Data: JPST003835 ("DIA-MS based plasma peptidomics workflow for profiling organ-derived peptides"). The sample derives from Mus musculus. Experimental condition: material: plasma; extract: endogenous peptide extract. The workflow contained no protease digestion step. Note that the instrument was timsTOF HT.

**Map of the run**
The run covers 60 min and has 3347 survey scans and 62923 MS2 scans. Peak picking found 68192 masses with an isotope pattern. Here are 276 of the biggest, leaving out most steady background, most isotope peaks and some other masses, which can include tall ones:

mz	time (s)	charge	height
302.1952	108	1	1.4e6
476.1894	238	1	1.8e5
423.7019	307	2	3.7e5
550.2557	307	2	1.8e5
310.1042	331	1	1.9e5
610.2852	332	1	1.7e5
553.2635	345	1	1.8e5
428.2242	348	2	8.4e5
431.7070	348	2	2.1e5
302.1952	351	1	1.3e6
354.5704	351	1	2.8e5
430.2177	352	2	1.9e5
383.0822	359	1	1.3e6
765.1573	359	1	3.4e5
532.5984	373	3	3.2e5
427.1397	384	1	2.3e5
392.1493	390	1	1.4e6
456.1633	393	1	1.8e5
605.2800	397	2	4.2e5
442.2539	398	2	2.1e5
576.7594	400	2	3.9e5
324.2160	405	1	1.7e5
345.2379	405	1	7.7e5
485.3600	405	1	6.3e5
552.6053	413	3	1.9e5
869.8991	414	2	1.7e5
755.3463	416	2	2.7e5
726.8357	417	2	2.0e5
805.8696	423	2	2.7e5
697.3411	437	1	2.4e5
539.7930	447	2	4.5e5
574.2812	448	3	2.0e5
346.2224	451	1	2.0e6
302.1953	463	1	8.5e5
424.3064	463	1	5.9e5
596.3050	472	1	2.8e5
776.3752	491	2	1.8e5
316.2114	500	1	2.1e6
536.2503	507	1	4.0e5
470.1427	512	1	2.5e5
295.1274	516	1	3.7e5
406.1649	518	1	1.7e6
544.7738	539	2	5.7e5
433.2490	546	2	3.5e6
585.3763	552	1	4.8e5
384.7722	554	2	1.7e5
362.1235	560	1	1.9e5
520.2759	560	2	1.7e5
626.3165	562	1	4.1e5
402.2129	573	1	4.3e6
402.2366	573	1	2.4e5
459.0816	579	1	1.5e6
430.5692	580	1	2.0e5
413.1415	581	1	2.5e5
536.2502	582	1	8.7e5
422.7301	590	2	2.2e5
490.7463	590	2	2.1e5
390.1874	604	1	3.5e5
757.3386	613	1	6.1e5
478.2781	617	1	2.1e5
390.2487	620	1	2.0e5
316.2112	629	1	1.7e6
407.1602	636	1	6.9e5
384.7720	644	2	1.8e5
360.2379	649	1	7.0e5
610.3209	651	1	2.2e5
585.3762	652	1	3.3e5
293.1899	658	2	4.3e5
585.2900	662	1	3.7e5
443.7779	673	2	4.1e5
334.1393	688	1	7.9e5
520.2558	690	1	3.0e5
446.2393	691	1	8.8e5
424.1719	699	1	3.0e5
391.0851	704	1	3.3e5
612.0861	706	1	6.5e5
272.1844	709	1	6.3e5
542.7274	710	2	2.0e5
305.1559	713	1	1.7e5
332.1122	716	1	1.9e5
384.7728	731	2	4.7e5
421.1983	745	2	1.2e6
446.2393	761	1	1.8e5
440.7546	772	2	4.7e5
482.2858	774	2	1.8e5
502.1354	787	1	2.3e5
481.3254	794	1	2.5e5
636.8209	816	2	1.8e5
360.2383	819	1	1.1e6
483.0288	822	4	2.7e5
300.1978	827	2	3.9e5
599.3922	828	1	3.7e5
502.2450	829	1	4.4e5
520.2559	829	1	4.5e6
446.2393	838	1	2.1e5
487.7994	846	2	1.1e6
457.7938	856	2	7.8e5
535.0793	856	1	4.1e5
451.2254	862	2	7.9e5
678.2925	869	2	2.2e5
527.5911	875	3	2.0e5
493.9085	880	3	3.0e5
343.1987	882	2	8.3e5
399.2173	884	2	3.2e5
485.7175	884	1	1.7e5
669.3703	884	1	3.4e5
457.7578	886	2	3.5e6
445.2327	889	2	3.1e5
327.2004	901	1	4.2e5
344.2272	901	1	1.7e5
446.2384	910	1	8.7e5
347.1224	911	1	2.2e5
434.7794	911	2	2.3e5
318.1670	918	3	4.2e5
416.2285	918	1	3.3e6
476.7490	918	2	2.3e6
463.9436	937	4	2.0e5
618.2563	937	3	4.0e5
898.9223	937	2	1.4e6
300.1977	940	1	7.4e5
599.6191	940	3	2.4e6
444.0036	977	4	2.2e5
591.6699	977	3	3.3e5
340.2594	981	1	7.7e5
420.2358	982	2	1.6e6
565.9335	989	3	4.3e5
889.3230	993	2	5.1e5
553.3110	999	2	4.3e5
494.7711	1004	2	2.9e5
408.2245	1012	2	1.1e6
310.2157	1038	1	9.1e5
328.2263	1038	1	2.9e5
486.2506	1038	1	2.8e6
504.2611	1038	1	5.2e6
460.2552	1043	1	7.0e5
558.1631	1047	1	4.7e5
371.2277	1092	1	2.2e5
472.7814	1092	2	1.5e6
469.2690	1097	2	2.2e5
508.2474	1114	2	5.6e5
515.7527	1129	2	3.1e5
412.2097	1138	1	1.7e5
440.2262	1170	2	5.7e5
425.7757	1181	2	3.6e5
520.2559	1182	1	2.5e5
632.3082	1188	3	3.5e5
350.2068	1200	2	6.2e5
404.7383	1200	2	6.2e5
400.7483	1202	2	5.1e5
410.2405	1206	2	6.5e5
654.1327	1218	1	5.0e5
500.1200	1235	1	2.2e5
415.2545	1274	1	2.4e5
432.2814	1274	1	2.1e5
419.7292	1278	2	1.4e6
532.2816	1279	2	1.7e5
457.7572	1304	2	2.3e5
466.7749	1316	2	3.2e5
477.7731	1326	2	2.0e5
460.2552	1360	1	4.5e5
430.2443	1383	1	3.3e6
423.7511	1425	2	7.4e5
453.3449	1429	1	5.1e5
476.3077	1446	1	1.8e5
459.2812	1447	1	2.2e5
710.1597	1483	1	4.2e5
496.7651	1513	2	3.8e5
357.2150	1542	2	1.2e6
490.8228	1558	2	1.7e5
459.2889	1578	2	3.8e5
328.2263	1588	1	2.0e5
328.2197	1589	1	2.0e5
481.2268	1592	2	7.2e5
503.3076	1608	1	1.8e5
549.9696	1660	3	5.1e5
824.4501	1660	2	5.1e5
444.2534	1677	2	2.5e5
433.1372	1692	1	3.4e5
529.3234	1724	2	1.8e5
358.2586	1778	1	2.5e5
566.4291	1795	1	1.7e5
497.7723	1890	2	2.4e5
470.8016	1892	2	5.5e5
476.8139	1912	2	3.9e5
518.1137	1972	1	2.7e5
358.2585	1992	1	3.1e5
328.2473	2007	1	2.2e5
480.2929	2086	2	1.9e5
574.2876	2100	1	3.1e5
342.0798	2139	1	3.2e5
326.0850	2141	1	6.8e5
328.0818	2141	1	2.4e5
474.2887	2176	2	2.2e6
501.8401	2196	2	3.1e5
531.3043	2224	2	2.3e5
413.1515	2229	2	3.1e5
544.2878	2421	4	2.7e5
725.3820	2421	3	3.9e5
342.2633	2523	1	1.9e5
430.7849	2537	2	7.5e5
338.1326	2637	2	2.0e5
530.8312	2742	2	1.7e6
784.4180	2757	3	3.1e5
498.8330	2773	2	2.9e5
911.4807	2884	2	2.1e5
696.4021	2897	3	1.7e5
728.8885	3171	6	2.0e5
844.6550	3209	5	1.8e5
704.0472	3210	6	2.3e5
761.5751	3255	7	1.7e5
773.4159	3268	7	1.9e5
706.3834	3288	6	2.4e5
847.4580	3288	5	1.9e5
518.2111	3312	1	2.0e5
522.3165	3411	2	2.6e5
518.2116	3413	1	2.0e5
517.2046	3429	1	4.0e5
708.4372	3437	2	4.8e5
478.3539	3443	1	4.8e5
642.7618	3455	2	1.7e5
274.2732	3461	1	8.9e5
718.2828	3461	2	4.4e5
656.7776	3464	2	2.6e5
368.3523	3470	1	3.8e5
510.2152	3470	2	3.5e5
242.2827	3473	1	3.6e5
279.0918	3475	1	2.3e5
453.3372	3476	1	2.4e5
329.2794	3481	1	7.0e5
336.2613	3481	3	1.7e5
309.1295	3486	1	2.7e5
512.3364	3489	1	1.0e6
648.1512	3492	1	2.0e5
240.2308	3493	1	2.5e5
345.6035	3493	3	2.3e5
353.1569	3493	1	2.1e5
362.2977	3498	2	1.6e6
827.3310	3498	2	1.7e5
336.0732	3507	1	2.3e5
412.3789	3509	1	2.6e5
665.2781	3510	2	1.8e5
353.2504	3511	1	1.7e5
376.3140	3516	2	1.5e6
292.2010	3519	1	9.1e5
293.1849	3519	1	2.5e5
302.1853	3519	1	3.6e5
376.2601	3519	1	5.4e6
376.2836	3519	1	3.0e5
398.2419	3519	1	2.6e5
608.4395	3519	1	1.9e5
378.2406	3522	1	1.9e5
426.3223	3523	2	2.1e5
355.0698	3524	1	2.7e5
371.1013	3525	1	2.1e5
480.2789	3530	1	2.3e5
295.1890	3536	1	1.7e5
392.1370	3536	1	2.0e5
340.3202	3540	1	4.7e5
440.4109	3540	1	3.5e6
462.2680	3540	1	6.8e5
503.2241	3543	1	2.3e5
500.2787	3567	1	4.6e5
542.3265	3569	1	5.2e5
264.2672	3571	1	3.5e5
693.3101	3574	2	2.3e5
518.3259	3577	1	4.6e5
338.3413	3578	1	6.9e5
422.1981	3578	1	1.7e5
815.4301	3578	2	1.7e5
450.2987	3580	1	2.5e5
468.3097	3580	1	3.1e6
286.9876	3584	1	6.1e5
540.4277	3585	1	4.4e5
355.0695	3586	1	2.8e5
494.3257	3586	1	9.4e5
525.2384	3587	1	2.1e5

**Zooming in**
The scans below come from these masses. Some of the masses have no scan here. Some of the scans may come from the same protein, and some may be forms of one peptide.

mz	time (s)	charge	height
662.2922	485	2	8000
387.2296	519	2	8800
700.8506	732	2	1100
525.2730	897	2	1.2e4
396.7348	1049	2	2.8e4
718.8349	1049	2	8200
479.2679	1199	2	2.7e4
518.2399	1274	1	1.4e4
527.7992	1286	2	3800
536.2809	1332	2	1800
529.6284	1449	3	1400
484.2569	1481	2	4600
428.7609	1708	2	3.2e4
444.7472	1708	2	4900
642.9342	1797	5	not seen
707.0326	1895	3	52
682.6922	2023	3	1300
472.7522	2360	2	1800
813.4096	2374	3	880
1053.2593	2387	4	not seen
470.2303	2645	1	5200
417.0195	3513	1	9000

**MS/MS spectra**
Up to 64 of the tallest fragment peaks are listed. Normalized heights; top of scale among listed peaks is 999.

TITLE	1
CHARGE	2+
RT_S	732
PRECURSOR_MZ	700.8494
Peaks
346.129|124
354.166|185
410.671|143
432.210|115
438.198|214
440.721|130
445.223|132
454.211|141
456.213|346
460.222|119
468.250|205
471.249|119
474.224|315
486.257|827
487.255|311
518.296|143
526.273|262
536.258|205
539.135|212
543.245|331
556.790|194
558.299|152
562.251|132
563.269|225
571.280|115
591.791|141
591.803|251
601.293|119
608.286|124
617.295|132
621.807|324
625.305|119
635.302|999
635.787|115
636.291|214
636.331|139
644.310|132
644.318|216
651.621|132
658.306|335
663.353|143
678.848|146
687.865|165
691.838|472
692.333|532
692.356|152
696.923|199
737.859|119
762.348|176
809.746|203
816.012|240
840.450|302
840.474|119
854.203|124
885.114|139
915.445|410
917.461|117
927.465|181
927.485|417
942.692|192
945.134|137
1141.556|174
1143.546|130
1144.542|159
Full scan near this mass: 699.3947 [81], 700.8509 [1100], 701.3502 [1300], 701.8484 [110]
Annotated peaks:
y4 486.257
y7 +PKE 840.450
y8 +S 927.485
y10 +SE 1143.546
y11++ +K 636.331
b4 474.224
b6 +SP 658.306
b8 +KE 915.445
b10 +PE 1141.556
b10++ 571.280
b11++ +Q 635.302
y4-H2O 468.250
y10-H2O++ 563.269
b4-H2O 456.213
b5-H2O 543.245
precursor-H2O++ 691.838
precursor-NH3++ 692.333
int(KSES) 432.210
y10 iso1 1144.542
First choice: (ac)-SKSESPKEPEQL, secure

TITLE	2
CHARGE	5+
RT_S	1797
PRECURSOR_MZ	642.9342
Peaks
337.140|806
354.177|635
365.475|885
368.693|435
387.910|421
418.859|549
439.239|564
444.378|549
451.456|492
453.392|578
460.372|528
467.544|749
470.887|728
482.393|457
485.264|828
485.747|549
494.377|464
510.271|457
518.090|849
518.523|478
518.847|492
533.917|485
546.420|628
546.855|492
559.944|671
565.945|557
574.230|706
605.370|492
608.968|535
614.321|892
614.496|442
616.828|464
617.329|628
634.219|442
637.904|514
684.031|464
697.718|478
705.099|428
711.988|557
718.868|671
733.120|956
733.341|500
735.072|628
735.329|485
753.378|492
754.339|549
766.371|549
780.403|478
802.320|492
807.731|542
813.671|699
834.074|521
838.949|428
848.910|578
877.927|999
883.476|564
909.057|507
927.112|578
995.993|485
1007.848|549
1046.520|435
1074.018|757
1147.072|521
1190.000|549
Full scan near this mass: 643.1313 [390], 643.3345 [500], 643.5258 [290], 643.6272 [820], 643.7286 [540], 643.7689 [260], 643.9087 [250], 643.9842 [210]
Annotated peaks: none
First choice: not identified

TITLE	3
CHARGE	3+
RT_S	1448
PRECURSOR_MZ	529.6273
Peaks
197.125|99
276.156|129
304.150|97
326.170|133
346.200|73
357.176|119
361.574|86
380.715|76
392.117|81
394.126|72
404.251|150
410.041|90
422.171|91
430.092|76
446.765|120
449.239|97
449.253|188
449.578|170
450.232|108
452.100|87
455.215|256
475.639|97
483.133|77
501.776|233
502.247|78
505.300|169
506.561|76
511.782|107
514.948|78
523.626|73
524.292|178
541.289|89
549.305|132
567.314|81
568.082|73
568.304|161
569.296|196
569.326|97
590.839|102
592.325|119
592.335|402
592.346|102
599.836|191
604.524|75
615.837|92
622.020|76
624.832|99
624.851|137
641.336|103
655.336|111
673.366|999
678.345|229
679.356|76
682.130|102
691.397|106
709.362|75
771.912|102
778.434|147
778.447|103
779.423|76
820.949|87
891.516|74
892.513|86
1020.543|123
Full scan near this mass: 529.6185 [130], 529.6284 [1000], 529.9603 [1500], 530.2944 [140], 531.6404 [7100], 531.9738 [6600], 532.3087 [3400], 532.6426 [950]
Annotated peaks:
y2 +KE 276.156
y3 +K 404.251
y4 +T 505.300
y5 +S 592.335
y6 +V 691.397
y6++ 346.200
y7 +S 778.434
y8 +L 891.516
y9 +E 1020.543
y11++ +EV 624.832
y12++ +P 673.366
b5 567.314
y7-H2O++ 380.715
y9-H2O++ 501.776
y11-H2O++ 615.837
b4-H2O 450.232
b5-H2O 549.305
b6-H2O 678.345
precursor-H2O+++ 523.626
int(PEV) 326.170
int(PEVE) 455.215
First choice: QLPEVELSVSTKKE, secure

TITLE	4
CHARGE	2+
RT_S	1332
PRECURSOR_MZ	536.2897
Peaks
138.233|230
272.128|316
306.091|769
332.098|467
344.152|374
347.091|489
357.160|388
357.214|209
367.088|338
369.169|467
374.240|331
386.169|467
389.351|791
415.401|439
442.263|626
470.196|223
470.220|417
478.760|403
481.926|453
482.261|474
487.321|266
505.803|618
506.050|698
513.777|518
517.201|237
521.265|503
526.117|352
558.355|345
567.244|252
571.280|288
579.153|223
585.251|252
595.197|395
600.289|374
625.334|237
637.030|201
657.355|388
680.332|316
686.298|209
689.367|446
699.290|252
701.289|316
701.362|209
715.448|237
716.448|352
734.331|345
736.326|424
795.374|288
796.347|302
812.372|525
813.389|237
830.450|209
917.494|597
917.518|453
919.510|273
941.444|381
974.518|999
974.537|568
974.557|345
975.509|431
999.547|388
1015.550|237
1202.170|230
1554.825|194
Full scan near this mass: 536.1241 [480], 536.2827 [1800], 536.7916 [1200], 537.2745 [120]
Annotated peaks:
y3 +NIK 374.240
y4 +I 487.321
y6 +LD 715.448
y7 +D 830.450
y8 +S 917.494
y9 +G 974.518
b5 470.220
b6 +D 585.251
b8 +IN 812.372
y3-NH3 357.214
y9-H2O++ 478.760
b6-H2O 567.244
b7-H2O 680.332
First choice: PGSDLDINIK, secure

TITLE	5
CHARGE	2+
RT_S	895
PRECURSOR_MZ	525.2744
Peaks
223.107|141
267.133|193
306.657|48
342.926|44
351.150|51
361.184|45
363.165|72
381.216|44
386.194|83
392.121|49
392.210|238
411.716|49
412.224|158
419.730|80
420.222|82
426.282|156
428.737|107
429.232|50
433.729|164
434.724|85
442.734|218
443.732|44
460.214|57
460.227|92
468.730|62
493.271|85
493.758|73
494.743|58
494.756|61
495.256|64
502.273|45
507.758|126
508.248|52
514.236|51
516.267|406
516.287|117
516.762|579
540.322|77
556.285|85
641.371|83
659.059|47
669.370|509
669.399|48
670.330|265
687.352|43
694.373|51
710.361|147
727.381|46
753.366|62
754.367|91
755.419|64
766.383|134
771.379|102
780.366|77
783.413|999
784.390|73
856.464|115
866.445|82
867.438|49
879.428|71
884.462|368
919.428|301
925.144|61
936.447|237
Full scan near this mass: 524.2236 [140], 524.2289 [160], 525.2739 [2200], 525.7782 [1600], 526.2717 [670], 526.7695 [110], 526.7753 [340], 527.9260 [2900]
Annotated peaks:
y2 +TF 267.133
y6 780.366
y7 +V 879.428
y8 +G 936.447
y8++ 468.730
b4 426.282
b5 +N 540.322
b6 +E 669.370
b7 +N 783.413
b7++ 392.210
b8 +T 884.462
b8++ 442.734
y3-H2O 363.165
y8-NH3 919.428
y8-NH3++ 460.214
b7-NH3 766.383
b8-H2O 866.445
b8-NH3 867.438
b8-H2O++ 433.729
a6 641.371
a7 755.419
a8 856.464
precursor-H2O++ 516.267
precursor-NH3++ 516.762
int(RNEN) 514.236
First choice: IGVRNENTF, secure

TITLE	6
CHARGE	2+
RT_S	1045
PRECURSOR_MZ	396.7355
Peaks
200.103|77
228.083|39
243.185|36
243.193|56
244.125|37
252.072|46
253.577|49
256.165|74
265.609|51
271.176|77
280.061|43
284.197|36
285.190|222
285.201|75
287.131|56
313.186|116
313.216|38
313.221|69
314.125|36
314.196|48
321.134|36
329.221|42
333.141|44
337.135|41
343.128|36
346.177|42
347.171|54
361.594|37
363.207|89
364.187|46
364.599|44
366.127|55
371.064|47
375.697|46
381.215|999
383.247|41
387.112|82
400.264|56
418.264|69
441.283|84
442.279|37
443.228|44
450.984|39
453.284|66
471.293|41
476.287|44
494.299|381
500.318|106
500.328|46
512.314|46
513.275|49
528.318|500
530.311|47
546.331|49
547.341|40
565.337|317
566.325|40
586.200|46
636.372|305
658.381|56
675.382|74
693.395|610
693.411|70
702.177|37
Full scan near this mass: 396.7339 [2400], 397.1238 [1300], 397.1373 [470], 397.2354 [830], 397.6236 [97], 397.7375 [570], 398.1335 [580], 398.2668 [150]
Annotated peaks:
y3 +KSF 381.215
y4 +I 494.299
y5 +A 565.337
y6 +A 636.372
y7 +G 693.395
b7++ 314.196
y3-H2O 363.207
y3-NH3 364.187
y4-H2O 476.287
y7-H2O 675.382
int(GAA) 200.103
int(AAI) 256.165
int(GAAI) 313.186
int(IKS) 329.221
First choice: VGAAIKSF, secure

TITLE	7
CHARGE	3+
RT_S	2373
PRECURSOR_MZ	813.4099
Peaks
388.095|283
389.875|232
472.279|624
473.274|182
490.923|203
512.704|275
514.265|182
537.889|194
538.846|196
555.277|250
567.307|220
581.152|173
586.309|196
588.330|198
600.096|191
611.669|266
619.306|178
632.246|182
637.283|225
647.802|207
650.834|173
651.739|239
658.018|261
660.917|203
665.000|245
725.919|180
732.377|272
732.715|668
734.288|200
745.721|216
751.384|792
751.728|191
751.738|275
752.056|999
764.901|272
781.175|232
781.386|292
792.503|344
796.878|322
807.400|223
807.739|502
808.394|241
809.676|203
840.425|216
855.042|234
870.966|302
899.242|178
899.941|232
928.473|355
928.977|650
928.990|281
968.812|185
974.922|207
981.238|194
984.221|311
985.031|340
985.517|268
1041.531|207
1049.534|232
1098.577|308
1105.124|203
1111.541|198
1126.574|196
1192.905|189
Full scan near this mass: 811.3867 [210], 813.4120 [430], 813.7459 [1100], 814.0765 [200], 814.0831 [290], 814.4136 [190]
Annotated peaks:
y4 472.279
y11++ 586.309
y16++ 870.966
y17++ +D 928.473
y18++ +L 985.031
y19++ +E 1049.534
y20+++ +P 732.377
y21++ +G 1126.574
y21+++ 751.384
precursor-H2O+++ 807.400
precursor-NH3+++ 807.739
y20+++ iso1 732.715
y17++ iso1 928.977
First choice: GEGPELDVNMPKADVDISVPKLD, probable

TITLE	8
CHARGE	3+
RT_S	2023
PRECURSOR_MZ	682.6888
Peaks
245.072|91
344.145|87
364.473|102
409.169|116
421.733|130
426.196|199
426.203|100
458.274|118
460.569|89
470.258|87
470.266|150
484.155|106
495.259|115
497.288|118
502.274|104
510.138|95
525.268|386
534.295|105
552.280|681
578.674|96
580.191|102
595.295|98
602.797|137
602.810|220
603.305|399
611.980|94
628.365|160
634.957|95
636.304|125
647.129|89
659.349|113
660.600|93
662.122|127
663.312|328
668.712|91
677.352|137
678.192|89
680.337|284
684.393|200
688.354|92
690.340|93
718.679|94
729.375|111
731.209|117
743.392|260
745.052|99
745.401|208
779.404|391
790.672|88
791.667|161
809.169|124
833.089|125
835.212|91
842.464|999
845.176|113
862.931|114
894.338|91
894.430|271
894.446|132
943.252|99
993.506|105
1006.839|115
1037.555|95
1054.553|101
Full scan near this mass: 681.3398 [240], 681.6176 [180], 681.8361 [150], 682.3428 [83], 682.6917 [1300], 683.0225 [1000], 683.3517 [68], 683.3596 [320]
Annotated peaks:
y4 495.259
y5 +G 552.280
y6 +Q 680.337
y7 +V 779.404
y8 +D 894.430
y9 +V 993.506
y11++ +PN 602.797
b6 628.365
b7 +D 743.392
b8 +V 842.464
b8++ 421.733
b9++ +P 470.258
y6-NH3 663.312
int(DID) 344.145
int(DVPN) 426.196
int(PNVDV) 525.268
First choice: SAKLDIDVPNVDVQGPELH, secure

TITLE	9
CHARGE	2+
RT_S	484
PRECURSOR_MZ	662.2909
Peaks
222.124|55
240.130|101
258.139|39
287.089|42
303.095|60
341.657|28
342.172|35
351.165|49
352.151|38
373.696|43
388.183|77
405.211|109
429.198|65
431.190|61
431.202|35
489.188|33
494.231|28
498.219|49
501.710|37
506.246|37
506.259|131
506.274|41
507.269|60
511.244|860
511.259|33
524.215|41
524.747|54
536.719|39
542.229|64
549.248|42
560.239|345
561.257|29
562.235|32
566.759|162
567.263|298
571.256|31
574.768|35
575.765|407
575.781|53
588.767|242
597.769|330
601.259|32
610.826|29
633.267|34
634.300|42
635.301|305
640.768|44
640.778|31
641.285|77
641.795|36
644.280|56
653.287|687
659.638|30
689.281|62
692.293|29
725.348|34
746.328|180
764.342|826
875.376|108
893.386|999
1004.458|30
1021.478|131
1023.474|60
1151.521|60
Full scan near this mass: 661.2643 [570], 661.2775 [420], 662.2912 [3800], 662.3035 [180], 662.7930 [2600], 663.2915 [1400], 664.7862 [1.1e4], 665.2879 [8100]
Annotated peaks:
y3 +TRE 405.211
y4 +T 506.259
y5 +E 635.301
y6 +E 764.342
y7 +E 893.386
y8 +K 1021.478
y8++ 511.244
y9++ +E 575.765
b3 +(ac)-MEK 431.190
b4 +E 560.239
b5 +E 689.281
b9++ 588.767
y3-NH3 388.183
y6-H2O 746.328
y7-H2O 875.376
y8-NH3 1004.458
y9-H2O++ 566.759
b4-H2O 542.229
b8-H2O++ 501.710
precursor-H2O++ 653.287
First choice: (ac)-MEKEEETTRE, secure

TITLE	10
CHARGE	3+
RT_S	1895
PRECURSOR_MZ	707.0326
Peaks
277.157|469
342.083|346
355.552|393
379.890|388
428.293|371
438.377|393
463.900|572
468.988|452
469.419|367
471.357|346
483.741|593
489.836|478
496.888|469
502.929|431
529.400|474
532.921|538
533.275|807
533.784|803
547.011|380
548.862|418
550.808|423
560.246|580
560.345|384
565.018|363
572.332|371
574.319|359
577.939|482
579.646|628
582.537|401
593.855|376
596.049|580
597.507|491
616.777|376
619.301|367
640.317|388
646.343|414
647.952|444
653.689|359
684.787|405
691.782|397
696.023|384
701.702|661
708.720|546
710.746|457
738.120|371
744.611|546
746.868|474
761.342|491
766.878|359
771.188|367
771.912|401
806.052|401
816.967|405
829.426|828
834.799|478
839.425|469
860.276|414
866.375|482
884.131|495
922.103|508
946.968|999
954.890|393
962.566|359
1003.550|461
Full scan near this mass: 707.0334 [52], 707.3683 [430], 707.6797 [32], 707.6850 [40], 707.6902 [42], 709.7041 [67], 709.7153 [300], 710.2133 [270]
Annotated peaks:
y7 829.426
y8++ +H 483.741
y9++ +V 533.275
y11++ +VD 640.317
y15++ 839.425
First choice: KVDVSVPDVDVHGPDWNLK, probable

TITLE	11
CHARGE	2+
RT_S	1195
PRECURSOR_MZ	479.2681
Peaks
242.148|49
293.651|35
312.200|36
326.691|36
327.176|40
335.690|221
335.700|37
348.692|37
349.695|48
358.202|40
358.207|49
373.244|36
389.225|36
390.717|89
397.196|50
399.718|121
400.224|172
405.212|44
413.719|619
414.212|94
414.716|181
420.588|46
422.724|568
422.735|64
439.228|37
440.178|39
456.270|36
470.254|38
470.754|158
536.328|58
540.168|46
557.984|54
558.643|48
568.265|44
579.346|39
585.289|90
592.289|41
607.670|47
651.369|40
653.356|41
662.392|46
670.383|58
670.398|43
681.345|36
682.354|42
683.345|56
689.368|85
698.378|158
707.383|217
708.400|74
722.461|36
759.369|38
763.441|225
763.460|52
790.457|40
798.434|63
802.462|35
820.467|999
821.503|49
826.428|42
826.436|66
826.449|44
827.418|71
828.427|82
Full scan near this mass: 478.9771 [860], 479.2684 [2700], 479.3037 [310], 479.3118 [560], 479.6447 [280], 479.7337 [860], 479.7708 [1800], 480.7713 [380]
Annotated peaks:
y3 +IQL 373.244
y6 +SRF 763.441
y7 +G 820.467
b5 585.289
b6 +I 698.378
b6++ 349.695
b7 +Q 826.428
b7++ 413.719
y2-H2O 242.148
y7-H2O 802.462
b5-NH3 568.265
b6-NH3 681.345
b7-NH3++ 405.212
a7 798.434
precursor-H2O++ 470.254
precursor-NH3++ 470.754
First choice: HGSRFIQL, secure

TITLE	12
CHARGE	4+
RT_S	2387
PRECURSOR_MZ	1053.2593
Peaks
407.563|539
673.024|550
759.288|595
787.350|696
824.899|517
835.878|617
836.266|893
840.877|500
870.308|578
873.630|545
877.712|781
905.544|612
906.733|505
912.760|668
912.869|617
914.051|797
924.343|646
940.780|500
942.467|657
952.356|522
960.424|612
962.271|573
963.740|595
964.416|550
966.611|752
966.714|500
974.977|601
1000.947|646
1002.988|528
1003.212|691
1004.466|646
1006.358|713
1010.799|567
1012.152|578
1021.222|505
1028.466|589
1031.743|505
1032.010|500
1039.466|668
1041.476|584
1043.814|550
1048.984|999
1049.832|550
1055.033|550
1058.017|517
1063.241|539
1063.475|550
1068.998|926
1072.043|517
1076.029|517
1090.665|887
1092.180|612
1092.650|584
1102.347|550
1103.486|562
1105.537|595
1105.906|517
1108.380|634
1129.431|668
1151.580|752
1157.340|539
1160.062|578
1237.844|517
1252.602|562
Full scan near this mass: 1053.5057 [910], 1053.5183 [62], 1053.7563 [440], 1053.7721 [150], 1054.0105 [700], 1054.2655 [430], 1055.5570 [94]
Annotated peaks: none
First choice: unidentified

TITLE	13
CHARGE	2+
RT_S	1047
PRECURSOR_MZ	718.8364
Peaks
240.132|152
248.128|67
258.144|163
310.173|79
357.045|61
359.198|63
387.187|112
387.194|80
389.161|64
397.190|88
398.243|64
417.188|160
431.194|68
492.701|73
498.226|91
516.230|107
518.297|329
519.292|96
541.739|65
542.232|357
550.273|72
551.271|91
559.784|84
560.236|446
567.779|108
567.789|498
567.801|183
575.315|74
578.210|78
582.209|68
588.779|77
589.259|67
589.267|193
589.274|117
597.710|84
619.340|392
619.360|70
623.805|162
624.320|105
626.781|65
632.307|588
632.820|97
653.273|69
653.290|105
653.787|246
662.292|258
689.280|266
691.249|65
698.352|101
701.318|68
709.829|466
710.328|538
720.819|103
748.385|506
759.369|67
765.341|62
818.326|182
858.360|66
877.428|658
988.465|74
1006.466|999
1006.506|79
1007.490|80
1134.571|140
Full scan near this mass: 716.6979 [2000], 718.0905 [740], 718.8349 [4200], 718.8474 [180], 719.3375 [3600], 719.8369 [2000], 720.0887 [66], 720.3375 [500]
Compared with scan 9, this peptide measures about 113.09 Da heavier. Recurring here: scan 9's b3, b4 and b5. Moved by the same mass: scan 9's y3 to 518.297 (y4 here), y4 to 619.340 (y5 here), y5 to 748.385 (y6 here), y6 to 877.428 (y7 here), y7 to 1006.466 (y8 here).
Annotated peaks:
y4 518.297
y5 +T 619.340
y5++ 310.173
y6 +E 748.385
y7 +E 877.428
y8 +E 1006.466
y9 +K 1134.571
y9++ 567.789
y10++ +E 632.307
b3 +(ac)-MEK 431.194
b4 +E 560.236
b5 +E 689.280
b6 +E 818.326
b10++ 653.290
y8-H2O 988.465
y10-NH3++ 623.805
b4-H2O 542.232
precursor-H2O++ 709.829
precursor-NH3++ 710.328
int(EK) 258.144
int(EKE) 387.187
int(EKEE) 516.230
First choice: (ac)-MEKEEETTREL, secure

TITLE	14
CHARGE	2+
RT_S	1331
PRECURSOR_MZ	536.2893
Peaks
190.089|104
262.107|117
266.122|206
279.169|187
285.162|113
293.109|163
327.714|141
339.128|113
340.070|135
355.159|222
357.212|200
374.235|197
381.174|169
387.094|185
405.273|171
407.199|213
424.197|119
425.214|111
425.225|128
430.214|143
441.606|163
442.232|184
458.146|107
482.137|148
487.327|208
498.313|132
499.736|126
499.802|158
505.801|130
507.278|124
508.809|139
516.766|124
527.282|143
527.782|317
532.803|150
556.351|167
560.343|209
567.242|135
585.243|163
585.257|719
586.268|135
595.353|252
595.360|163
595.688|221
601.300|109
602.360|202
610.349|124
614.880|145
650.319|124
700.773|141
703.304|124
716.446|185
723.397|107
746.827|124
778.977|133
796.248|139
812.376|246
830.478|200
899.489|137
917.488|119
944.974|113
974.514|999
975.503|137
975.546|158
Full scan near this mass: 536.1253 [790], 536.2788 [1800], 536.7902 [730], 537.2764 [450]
Same precursor as scan 4 and at about the same time. Recurring here: scan 4's b6, b8, y3, y4, y8 and y9.
Annotated peaks:
y3 +NIK 374.235
y4 +I 487.327
y5 +D 602.360
y7 +DL 830.478
y8 +S 917.488
y9 +G 974.514
b6 585.257
b8 +IN 812.376
y3-NH3 357.212
y8-H2O 899.489
b4-H2O 339.128
b6-H2O 567.242
precursor-H2O++ 527.282
precursor-NH3++ 527.782
First choice: PGSDLDINIK, secure

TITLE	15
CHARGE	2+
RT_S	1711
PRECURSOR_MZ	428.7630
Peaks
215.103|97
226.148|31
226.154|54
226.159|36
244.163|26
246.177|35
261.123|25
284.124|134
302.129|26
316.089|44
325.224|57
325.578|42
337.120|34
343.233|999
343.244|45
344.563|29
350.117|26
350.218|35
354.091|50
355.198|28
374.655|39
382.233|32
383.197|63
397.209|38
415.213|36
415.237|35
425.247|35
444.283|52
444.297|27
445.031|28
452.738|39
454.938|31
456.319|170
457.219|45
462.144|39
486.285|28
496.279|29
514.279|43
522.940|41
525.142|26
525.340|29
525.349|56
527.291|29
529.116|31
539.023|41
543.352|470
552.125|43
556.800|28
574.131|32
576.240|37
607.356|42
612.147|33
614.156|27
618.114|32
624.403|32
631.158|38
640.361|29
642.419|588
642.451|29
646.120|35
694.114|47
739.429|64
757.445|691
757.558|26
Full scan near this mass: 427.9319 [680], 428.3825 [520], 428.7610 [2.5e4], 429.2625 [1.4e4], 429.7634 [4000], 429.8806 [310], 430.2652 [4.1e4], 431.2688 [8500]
Annotated peaks:
y2 +KV 246.177
y3 +P 343.233
y4 +L 456.319
y5 +S 543.352
y6 +V 642.419
y7 +D 757.445
b2 +VD 215.103
b5 +VSL 514.279
b7 +PK 739.429
y3-H2O 325.224
y5-H2O 525.340
y6-H2O 624.403
b4-H2O 383.197
b5-H2O 496.279
int(PK) 226.154
First choice: VDVSLPKV, secure

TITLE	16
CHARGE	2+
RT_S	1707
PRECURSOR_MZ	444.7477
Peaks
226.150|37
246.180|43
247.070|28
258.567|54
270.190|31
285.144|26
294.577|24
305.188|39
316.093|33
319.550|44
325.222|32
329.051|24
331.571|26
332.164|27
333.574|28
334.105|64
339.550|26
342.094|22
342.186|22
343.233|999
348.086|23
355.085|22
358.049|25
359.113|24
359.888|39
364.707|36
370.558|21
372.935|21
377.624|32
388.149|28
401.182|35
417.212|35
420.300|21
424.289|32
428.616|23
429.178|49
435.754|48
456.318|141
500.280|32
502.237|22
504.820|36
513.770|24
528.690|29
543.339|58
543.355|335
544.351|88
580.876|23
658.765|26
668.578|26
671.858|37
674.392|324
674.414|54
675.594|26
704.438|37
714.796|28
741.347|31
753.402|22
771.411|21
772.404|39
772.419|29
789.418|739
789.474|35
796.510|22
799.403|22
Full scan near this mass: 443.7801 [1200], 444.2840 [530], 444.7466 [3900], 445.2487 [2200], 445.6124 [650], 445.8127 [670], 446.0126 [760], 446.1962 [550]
Annotated peaks:
y2 +KV 246.180
y3 +P 343.233
y4 +L 456.318
y5 +S 543.355
y6 +M 674.392
y7 +D 789.418
b7 771.411
y3-H2O 325.222
y7-NH3 772.404
b7-H2O 753.402
int(MSL) 332.164
int(DMS) 334.105
First choice: VDMSLPKV, secure

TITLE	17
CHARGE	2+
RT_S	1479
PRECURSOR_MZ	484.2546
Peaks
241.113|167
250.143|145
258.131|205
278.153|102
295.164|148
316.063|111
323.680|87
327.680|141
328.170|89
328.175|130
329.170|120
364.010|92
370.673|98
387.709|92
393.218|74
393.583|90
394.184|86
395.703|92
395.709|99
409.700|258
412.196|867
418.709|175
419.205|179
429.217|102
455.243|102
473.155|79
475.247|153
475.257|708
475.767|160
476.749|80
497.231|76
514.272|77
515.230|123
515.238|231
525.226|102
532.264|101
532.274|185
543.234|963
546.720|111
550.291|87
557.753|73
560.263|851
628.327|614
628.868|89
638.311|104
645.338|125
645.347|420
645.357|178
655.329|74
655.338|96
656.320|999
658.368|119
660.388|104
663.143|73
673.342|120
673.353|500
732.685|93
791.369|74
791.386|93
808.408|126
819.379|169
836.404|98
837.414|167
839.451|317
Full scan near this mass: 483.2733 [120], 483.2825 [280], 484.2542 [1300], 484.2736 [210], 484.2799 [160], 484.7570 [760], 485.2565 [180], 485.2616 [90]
Annotated peaks:
y2 +YL 295.164
y7 839.451
b4 429.217
b5 +M 560.263
b6 +I 673.342
b7 +Y 836.404
b7++ 418.709
b4-NH3 412.196
b5-NH3 543.234
b6-H2O 655.338
b6-NH3 656.320
b6-H2O++ 328.170
b7-NH3 819.379
b7-H2O++ 409.700
a5 532.264
a6 645.347
a7 808.408
precursor-H2O++ 475.247
First choice: QGSRMIYL, probable

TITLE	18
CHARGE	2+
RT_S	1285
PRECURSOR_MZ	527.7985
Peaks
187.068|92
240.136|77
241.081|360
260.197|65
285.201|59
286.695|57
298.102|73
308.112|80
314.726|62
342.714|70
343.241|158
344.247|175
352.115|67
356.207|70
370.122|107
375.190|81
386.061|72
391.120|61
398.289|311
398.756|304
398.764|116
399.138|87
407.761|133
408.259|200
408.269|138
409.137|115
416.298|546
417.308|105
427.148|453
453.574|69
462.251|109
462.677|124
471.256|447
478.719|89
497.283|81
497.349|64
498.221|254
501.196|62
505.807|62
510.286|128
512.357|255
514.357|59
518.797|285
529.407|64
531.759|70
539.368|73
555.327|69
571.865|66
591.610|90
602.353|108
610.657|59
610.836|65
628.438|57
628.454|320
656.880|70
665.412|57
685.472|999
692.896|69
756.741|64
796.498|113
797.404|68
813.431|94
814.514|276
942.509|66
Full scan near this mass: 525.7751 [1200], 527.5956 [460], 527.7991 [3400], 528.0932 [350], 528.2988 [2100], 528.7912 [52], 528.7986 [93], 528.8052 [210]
Annotated peaks:
y2 +KL 260.197
y3 +R 416.298
y5 +VI 628.454
y5++ 314.726
y6 +G 685.472
y6++ 343.241
y7 +E 814.514
y7++ 407.761
b2 +(pyro)-QE 241.081
b3 +E 370.122
b4 +G 427.148
b8++ 462.251
y3-H2O 398.289
y4-NH3 512.357
y7-H2O 796.498
y7-H2O++ 398.756
b3-H2O 352.115
b4-H2O 409.137
precursor-H2O++ 518.797
First choice: (pyro)-QEEGVIRKL, probable

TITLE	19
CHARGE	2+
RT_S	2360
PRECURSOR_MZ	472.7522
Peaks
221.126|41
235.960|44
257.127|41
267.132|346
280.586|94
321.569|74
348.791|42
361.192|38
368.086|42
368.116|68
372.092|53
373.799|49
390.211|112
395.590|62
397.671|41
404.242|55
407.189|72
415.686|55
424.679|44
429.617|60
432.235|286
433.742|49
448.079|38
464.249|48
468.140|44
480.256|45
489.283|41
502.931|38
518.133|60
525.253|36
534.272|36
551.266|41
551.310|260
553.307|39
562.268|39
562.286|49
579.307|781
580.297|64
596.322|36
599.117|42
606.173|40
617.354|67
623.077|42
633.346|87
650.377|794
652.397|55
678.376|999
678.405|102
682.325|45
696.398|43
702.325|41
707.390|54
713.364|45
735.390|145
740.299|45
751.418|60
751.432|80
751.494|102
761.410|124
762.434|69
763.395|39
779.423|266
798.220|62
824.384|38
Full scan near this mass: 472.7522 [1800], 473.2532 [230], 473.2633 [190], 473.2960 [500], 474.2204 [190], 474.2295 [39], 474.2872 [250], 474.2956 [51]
Annotated peaks:
y2 +TF 267.132
b3 +RGF 361.192
b4 +A 432.235
b5 +F 579.307
b6 +V 678.376
b7 +T 779.423
b7++ 390.211
y6-H2O 713.364
b5-NH3 562.286
b7-H2O 761.410
a4 404.242
a5 551.310
a6 650.377
precursor-NH3++ 464.249
First choice: RGFAFVTF, probable

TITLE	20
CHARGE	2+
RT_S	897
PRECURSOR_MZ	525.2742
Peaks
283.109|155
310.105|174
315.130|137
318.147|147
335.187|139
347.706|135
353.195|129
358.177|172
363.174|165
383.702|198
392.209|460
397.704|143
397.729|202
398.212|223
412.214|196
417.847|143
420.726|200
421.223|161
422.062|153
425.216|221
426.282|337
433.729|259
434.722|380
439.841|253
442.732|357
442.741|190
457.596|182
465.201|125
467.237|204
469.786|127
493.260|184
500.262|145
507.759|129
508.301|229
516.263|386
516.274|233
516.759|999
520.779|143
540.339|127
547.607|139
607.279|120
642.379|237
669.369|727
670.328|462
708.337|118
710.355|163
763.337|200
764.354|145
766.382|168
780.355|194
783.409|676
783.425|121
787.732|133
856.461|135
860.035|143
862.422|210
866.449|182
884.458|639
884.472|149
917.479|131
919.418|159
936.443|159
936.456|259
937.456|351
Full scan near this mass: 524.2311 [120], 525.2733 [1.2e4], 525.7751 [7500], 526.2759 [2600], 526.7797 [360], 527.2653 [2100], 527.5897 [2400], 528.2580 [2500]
The same precursor as scan 5 and at about the same time. Recurring here: that scan's b4, b6, b7, b7++, b8, b8++ and y8.
Annotated peaks:
y8 936.456
b4 426.282
b6 +NE 669.369
b6++ 335.187
b7 +N 783.409
b7++ 392.209
b8 +T 884.458
b8++ 442.732
y6-NH3 763.337
y8-NH3 919.418
b7-NH3 766.382
b8-H2O 866.449
b8-H2O++ 433.729
a8 856.461
precursor-H2O++ 516.263
precursor-NH3++ 516.759
First choice: IGVRNENTF, secure

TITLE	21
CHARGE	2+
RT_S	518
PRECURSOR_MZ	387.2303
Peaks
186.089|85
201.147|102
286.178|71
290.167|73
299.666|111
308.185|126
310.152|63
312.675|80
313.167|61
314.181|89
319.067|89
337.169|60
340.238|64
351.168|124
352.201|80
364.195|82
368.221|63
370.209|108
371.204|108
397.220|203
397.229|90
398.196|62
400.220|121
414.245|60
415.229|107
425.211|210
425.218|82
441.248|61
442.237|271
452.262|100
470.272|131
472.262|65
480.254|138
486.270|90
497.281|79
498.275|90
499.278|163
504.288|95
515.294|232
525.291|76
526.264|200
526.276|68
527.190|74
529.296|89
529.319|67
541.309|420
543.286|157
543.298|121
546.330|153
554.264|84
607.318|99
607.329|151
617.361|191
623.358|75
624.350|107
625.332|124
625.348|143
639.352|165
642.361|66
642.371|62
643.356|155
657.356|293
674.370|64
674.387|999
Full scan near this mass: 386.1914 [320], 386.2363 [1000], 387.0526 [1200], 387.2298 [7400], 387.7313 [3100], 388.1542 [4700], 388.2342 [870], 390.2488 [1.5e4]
Annotated peaks:
b2 +QG 186.089
b3 +K 314.181
b4 +T 415.229
b5 +A 486.270
b6 +G 543.286
y6-NH3++ 286.178
b4-H2O 397.220
b4-NH3 398.196
b6-NH3 526.264
b7-NH3 639.352
a6 515.294
First choice: QGKTAGLV, uncertain / VGAKNATL, outside chance

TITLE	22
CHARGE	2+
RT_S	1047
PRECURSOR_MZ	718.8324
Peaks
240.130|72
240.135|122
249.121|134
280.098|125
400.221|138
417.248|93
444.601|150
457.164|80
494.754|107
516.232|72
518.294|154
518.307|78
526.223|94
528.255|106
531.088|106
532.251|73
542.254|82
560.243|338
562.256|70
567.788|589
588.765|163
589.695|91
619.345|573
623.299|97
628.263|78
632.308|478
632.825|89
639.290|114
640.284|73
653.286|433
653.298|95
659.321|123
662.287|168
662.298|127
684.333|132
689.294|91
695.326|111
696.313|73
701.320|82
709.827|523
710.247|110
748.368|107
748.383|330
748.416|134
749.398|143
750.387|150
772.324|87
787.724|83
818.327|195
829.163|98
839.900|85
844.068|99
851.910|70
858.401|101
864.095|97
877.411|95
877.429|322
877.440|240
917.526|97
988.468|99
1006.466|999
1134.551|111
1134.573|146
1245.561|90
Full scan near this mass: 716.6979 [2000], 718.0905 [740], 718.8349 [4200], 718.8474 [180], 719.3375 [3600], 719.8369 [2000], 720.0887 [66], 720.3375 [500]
Same precursor as scan 13 and at about the same time. Shared peaks include that scan's y4, y5, y6, y7, y8, y9, y9++ and y10++.
Annotated peaks:
y3 +REL 417.248
y4 +T 518.294
y5 +T 619.345
y6 +E 748.383
y7 +E 877.429
y8 +E 1006.466
y9 +K 1134.573
y9++ 567.788
y10++ +E 632.308
b4 560.243
b5 +E 689.294
b6 +E 818.327
b9++ +TTR 588.765
b10++ +E 653.286
y3-NH3 400.221
y8-H2O 988.468
y10-H2O++ 623.299
precursor-H2O++ 709.827
int(EKEE) 516.232
First choice: (ac)-MEKEEETTREL, secure

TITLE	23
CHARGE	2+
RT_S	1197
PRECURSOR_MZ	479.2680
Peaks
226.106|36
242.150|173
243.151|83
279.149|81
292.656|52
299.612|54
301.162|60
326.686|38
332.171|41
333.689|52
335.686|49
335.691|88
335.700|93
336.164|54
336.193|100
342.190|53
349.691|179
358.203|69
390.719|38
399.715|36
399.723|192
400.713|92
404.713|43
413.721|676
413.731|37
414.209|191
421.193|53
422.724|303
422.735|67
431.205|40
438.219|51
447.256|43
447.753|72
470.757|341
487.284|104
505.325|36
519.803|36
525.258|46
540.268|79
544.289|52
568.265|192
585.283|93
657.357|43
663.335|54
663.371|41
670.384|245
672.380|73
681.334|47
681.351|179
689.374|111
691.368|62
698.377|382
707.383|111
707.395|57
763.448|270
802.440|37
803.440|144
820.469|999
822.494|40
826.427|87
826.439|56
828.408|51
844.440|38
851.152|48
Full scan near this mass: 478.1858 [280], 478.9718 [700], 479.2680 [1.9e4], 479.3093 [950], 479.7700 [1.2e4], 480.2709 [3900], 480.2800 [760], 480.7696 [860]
Same precursor as scan 11 and at about the same time. The peaks in common include that scan's b5, b6, b6++, b7, b7++, y6 and y7.
Annotated peaks:
y6 763.448
y7 +G 820.469
b4 438.219
b5 +F 585.283
b6 +I 698.377
b6++ 349.691
b7 +Q 826.427
b7++ 413.721
y2-H2O 242.150
y7-NH3 803.440
b4-NH3 421.193
b5-NH3 568.265
b6-NH3 681.351
b7-H2O++ 404.713
a6 670.384
precursor-NH3++ 470.757
int(GSR) 301.162
First choice: HGSRFIQL, secure

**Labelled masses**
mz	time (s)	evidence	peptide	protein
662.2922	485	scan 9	(ac)-MEKEEETTRE	Ahnak
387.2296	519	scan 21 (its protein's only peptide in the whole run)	QGKTAGLV (uncertain)	Itih3, if the peptide is right (rests on one peptide)
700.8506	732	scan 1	(ac)-SKSESPKEPEQL	Hnrnpa1
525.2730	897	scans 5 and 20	IGVRNENTF	Ugp2
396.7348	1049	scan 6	VGAAIKSF	Ugp2
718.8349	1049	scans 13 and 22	(ac)-MEKEEETTREL	Ahnak
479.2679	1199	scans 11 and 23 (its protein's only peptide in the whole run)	HGSRFIQL	Pum1 (rests on one peptide)
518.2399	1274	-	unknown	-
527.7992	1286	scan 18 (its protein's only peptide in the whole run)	(pyro)-QEEGVIRKL	Pck1 (rests on one peptide)
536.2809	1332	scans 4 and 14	PGSDLDINIK	Ahnak
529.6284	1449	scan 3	QLPEVELSVSTKKE	Ahnak
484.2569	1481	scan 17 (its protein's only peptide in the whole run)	QGSRMIYL	Tatdn2 (rests on one peptide)
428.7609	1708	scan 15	VDVSLPKV	Ahnak
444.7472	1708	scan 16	VDMSLPKV	Ahnak
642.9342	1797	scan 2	unknown	-
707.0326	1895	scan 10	KVDVSVPDVDVHGPDWNLK	Ahnak
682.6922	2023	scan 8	SAKLDIDVPNVDVQGPELH	Ahnak
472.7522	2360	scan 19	RGFAFVTF	Hnrnpa1 (or a close relative)
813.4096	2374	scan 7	GEGPELDVNMPKADVDISVPKLD	Ahnak
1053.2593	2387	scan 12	unknown	-
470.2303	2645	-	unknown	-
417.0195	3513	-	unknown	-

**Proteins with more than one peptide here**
- Scans 1 and 19: 2 peptides of Heterogeneous nuclear ribonucleoprotein A1 (Hnrnpa1, P49312). These scans cover residues 2-13 and 146-153 of its 320 residues. 1 of the peptides could also come from a close relative.
- Scans 3, 4, 7, 8, 9, 10, 13, 14, 15, 16 and 22: 9 peptides of AHNAK nucleoprotein (Ahnak, E9Q616). These scans cover residues 1-11, 855-873, 978-996, 1012-1034, 1336-1343, 2837-2844, 5196-5205 and 5643-5656 of its 5656 residues.
- Scans 5, 6 and 20: 2 peptides of UTP--glucose-1-phosphate uridylyltransferase (Ugp2, Q91ZJ5). These scans cover residues 130-138 and 372-379 of its 508 residues.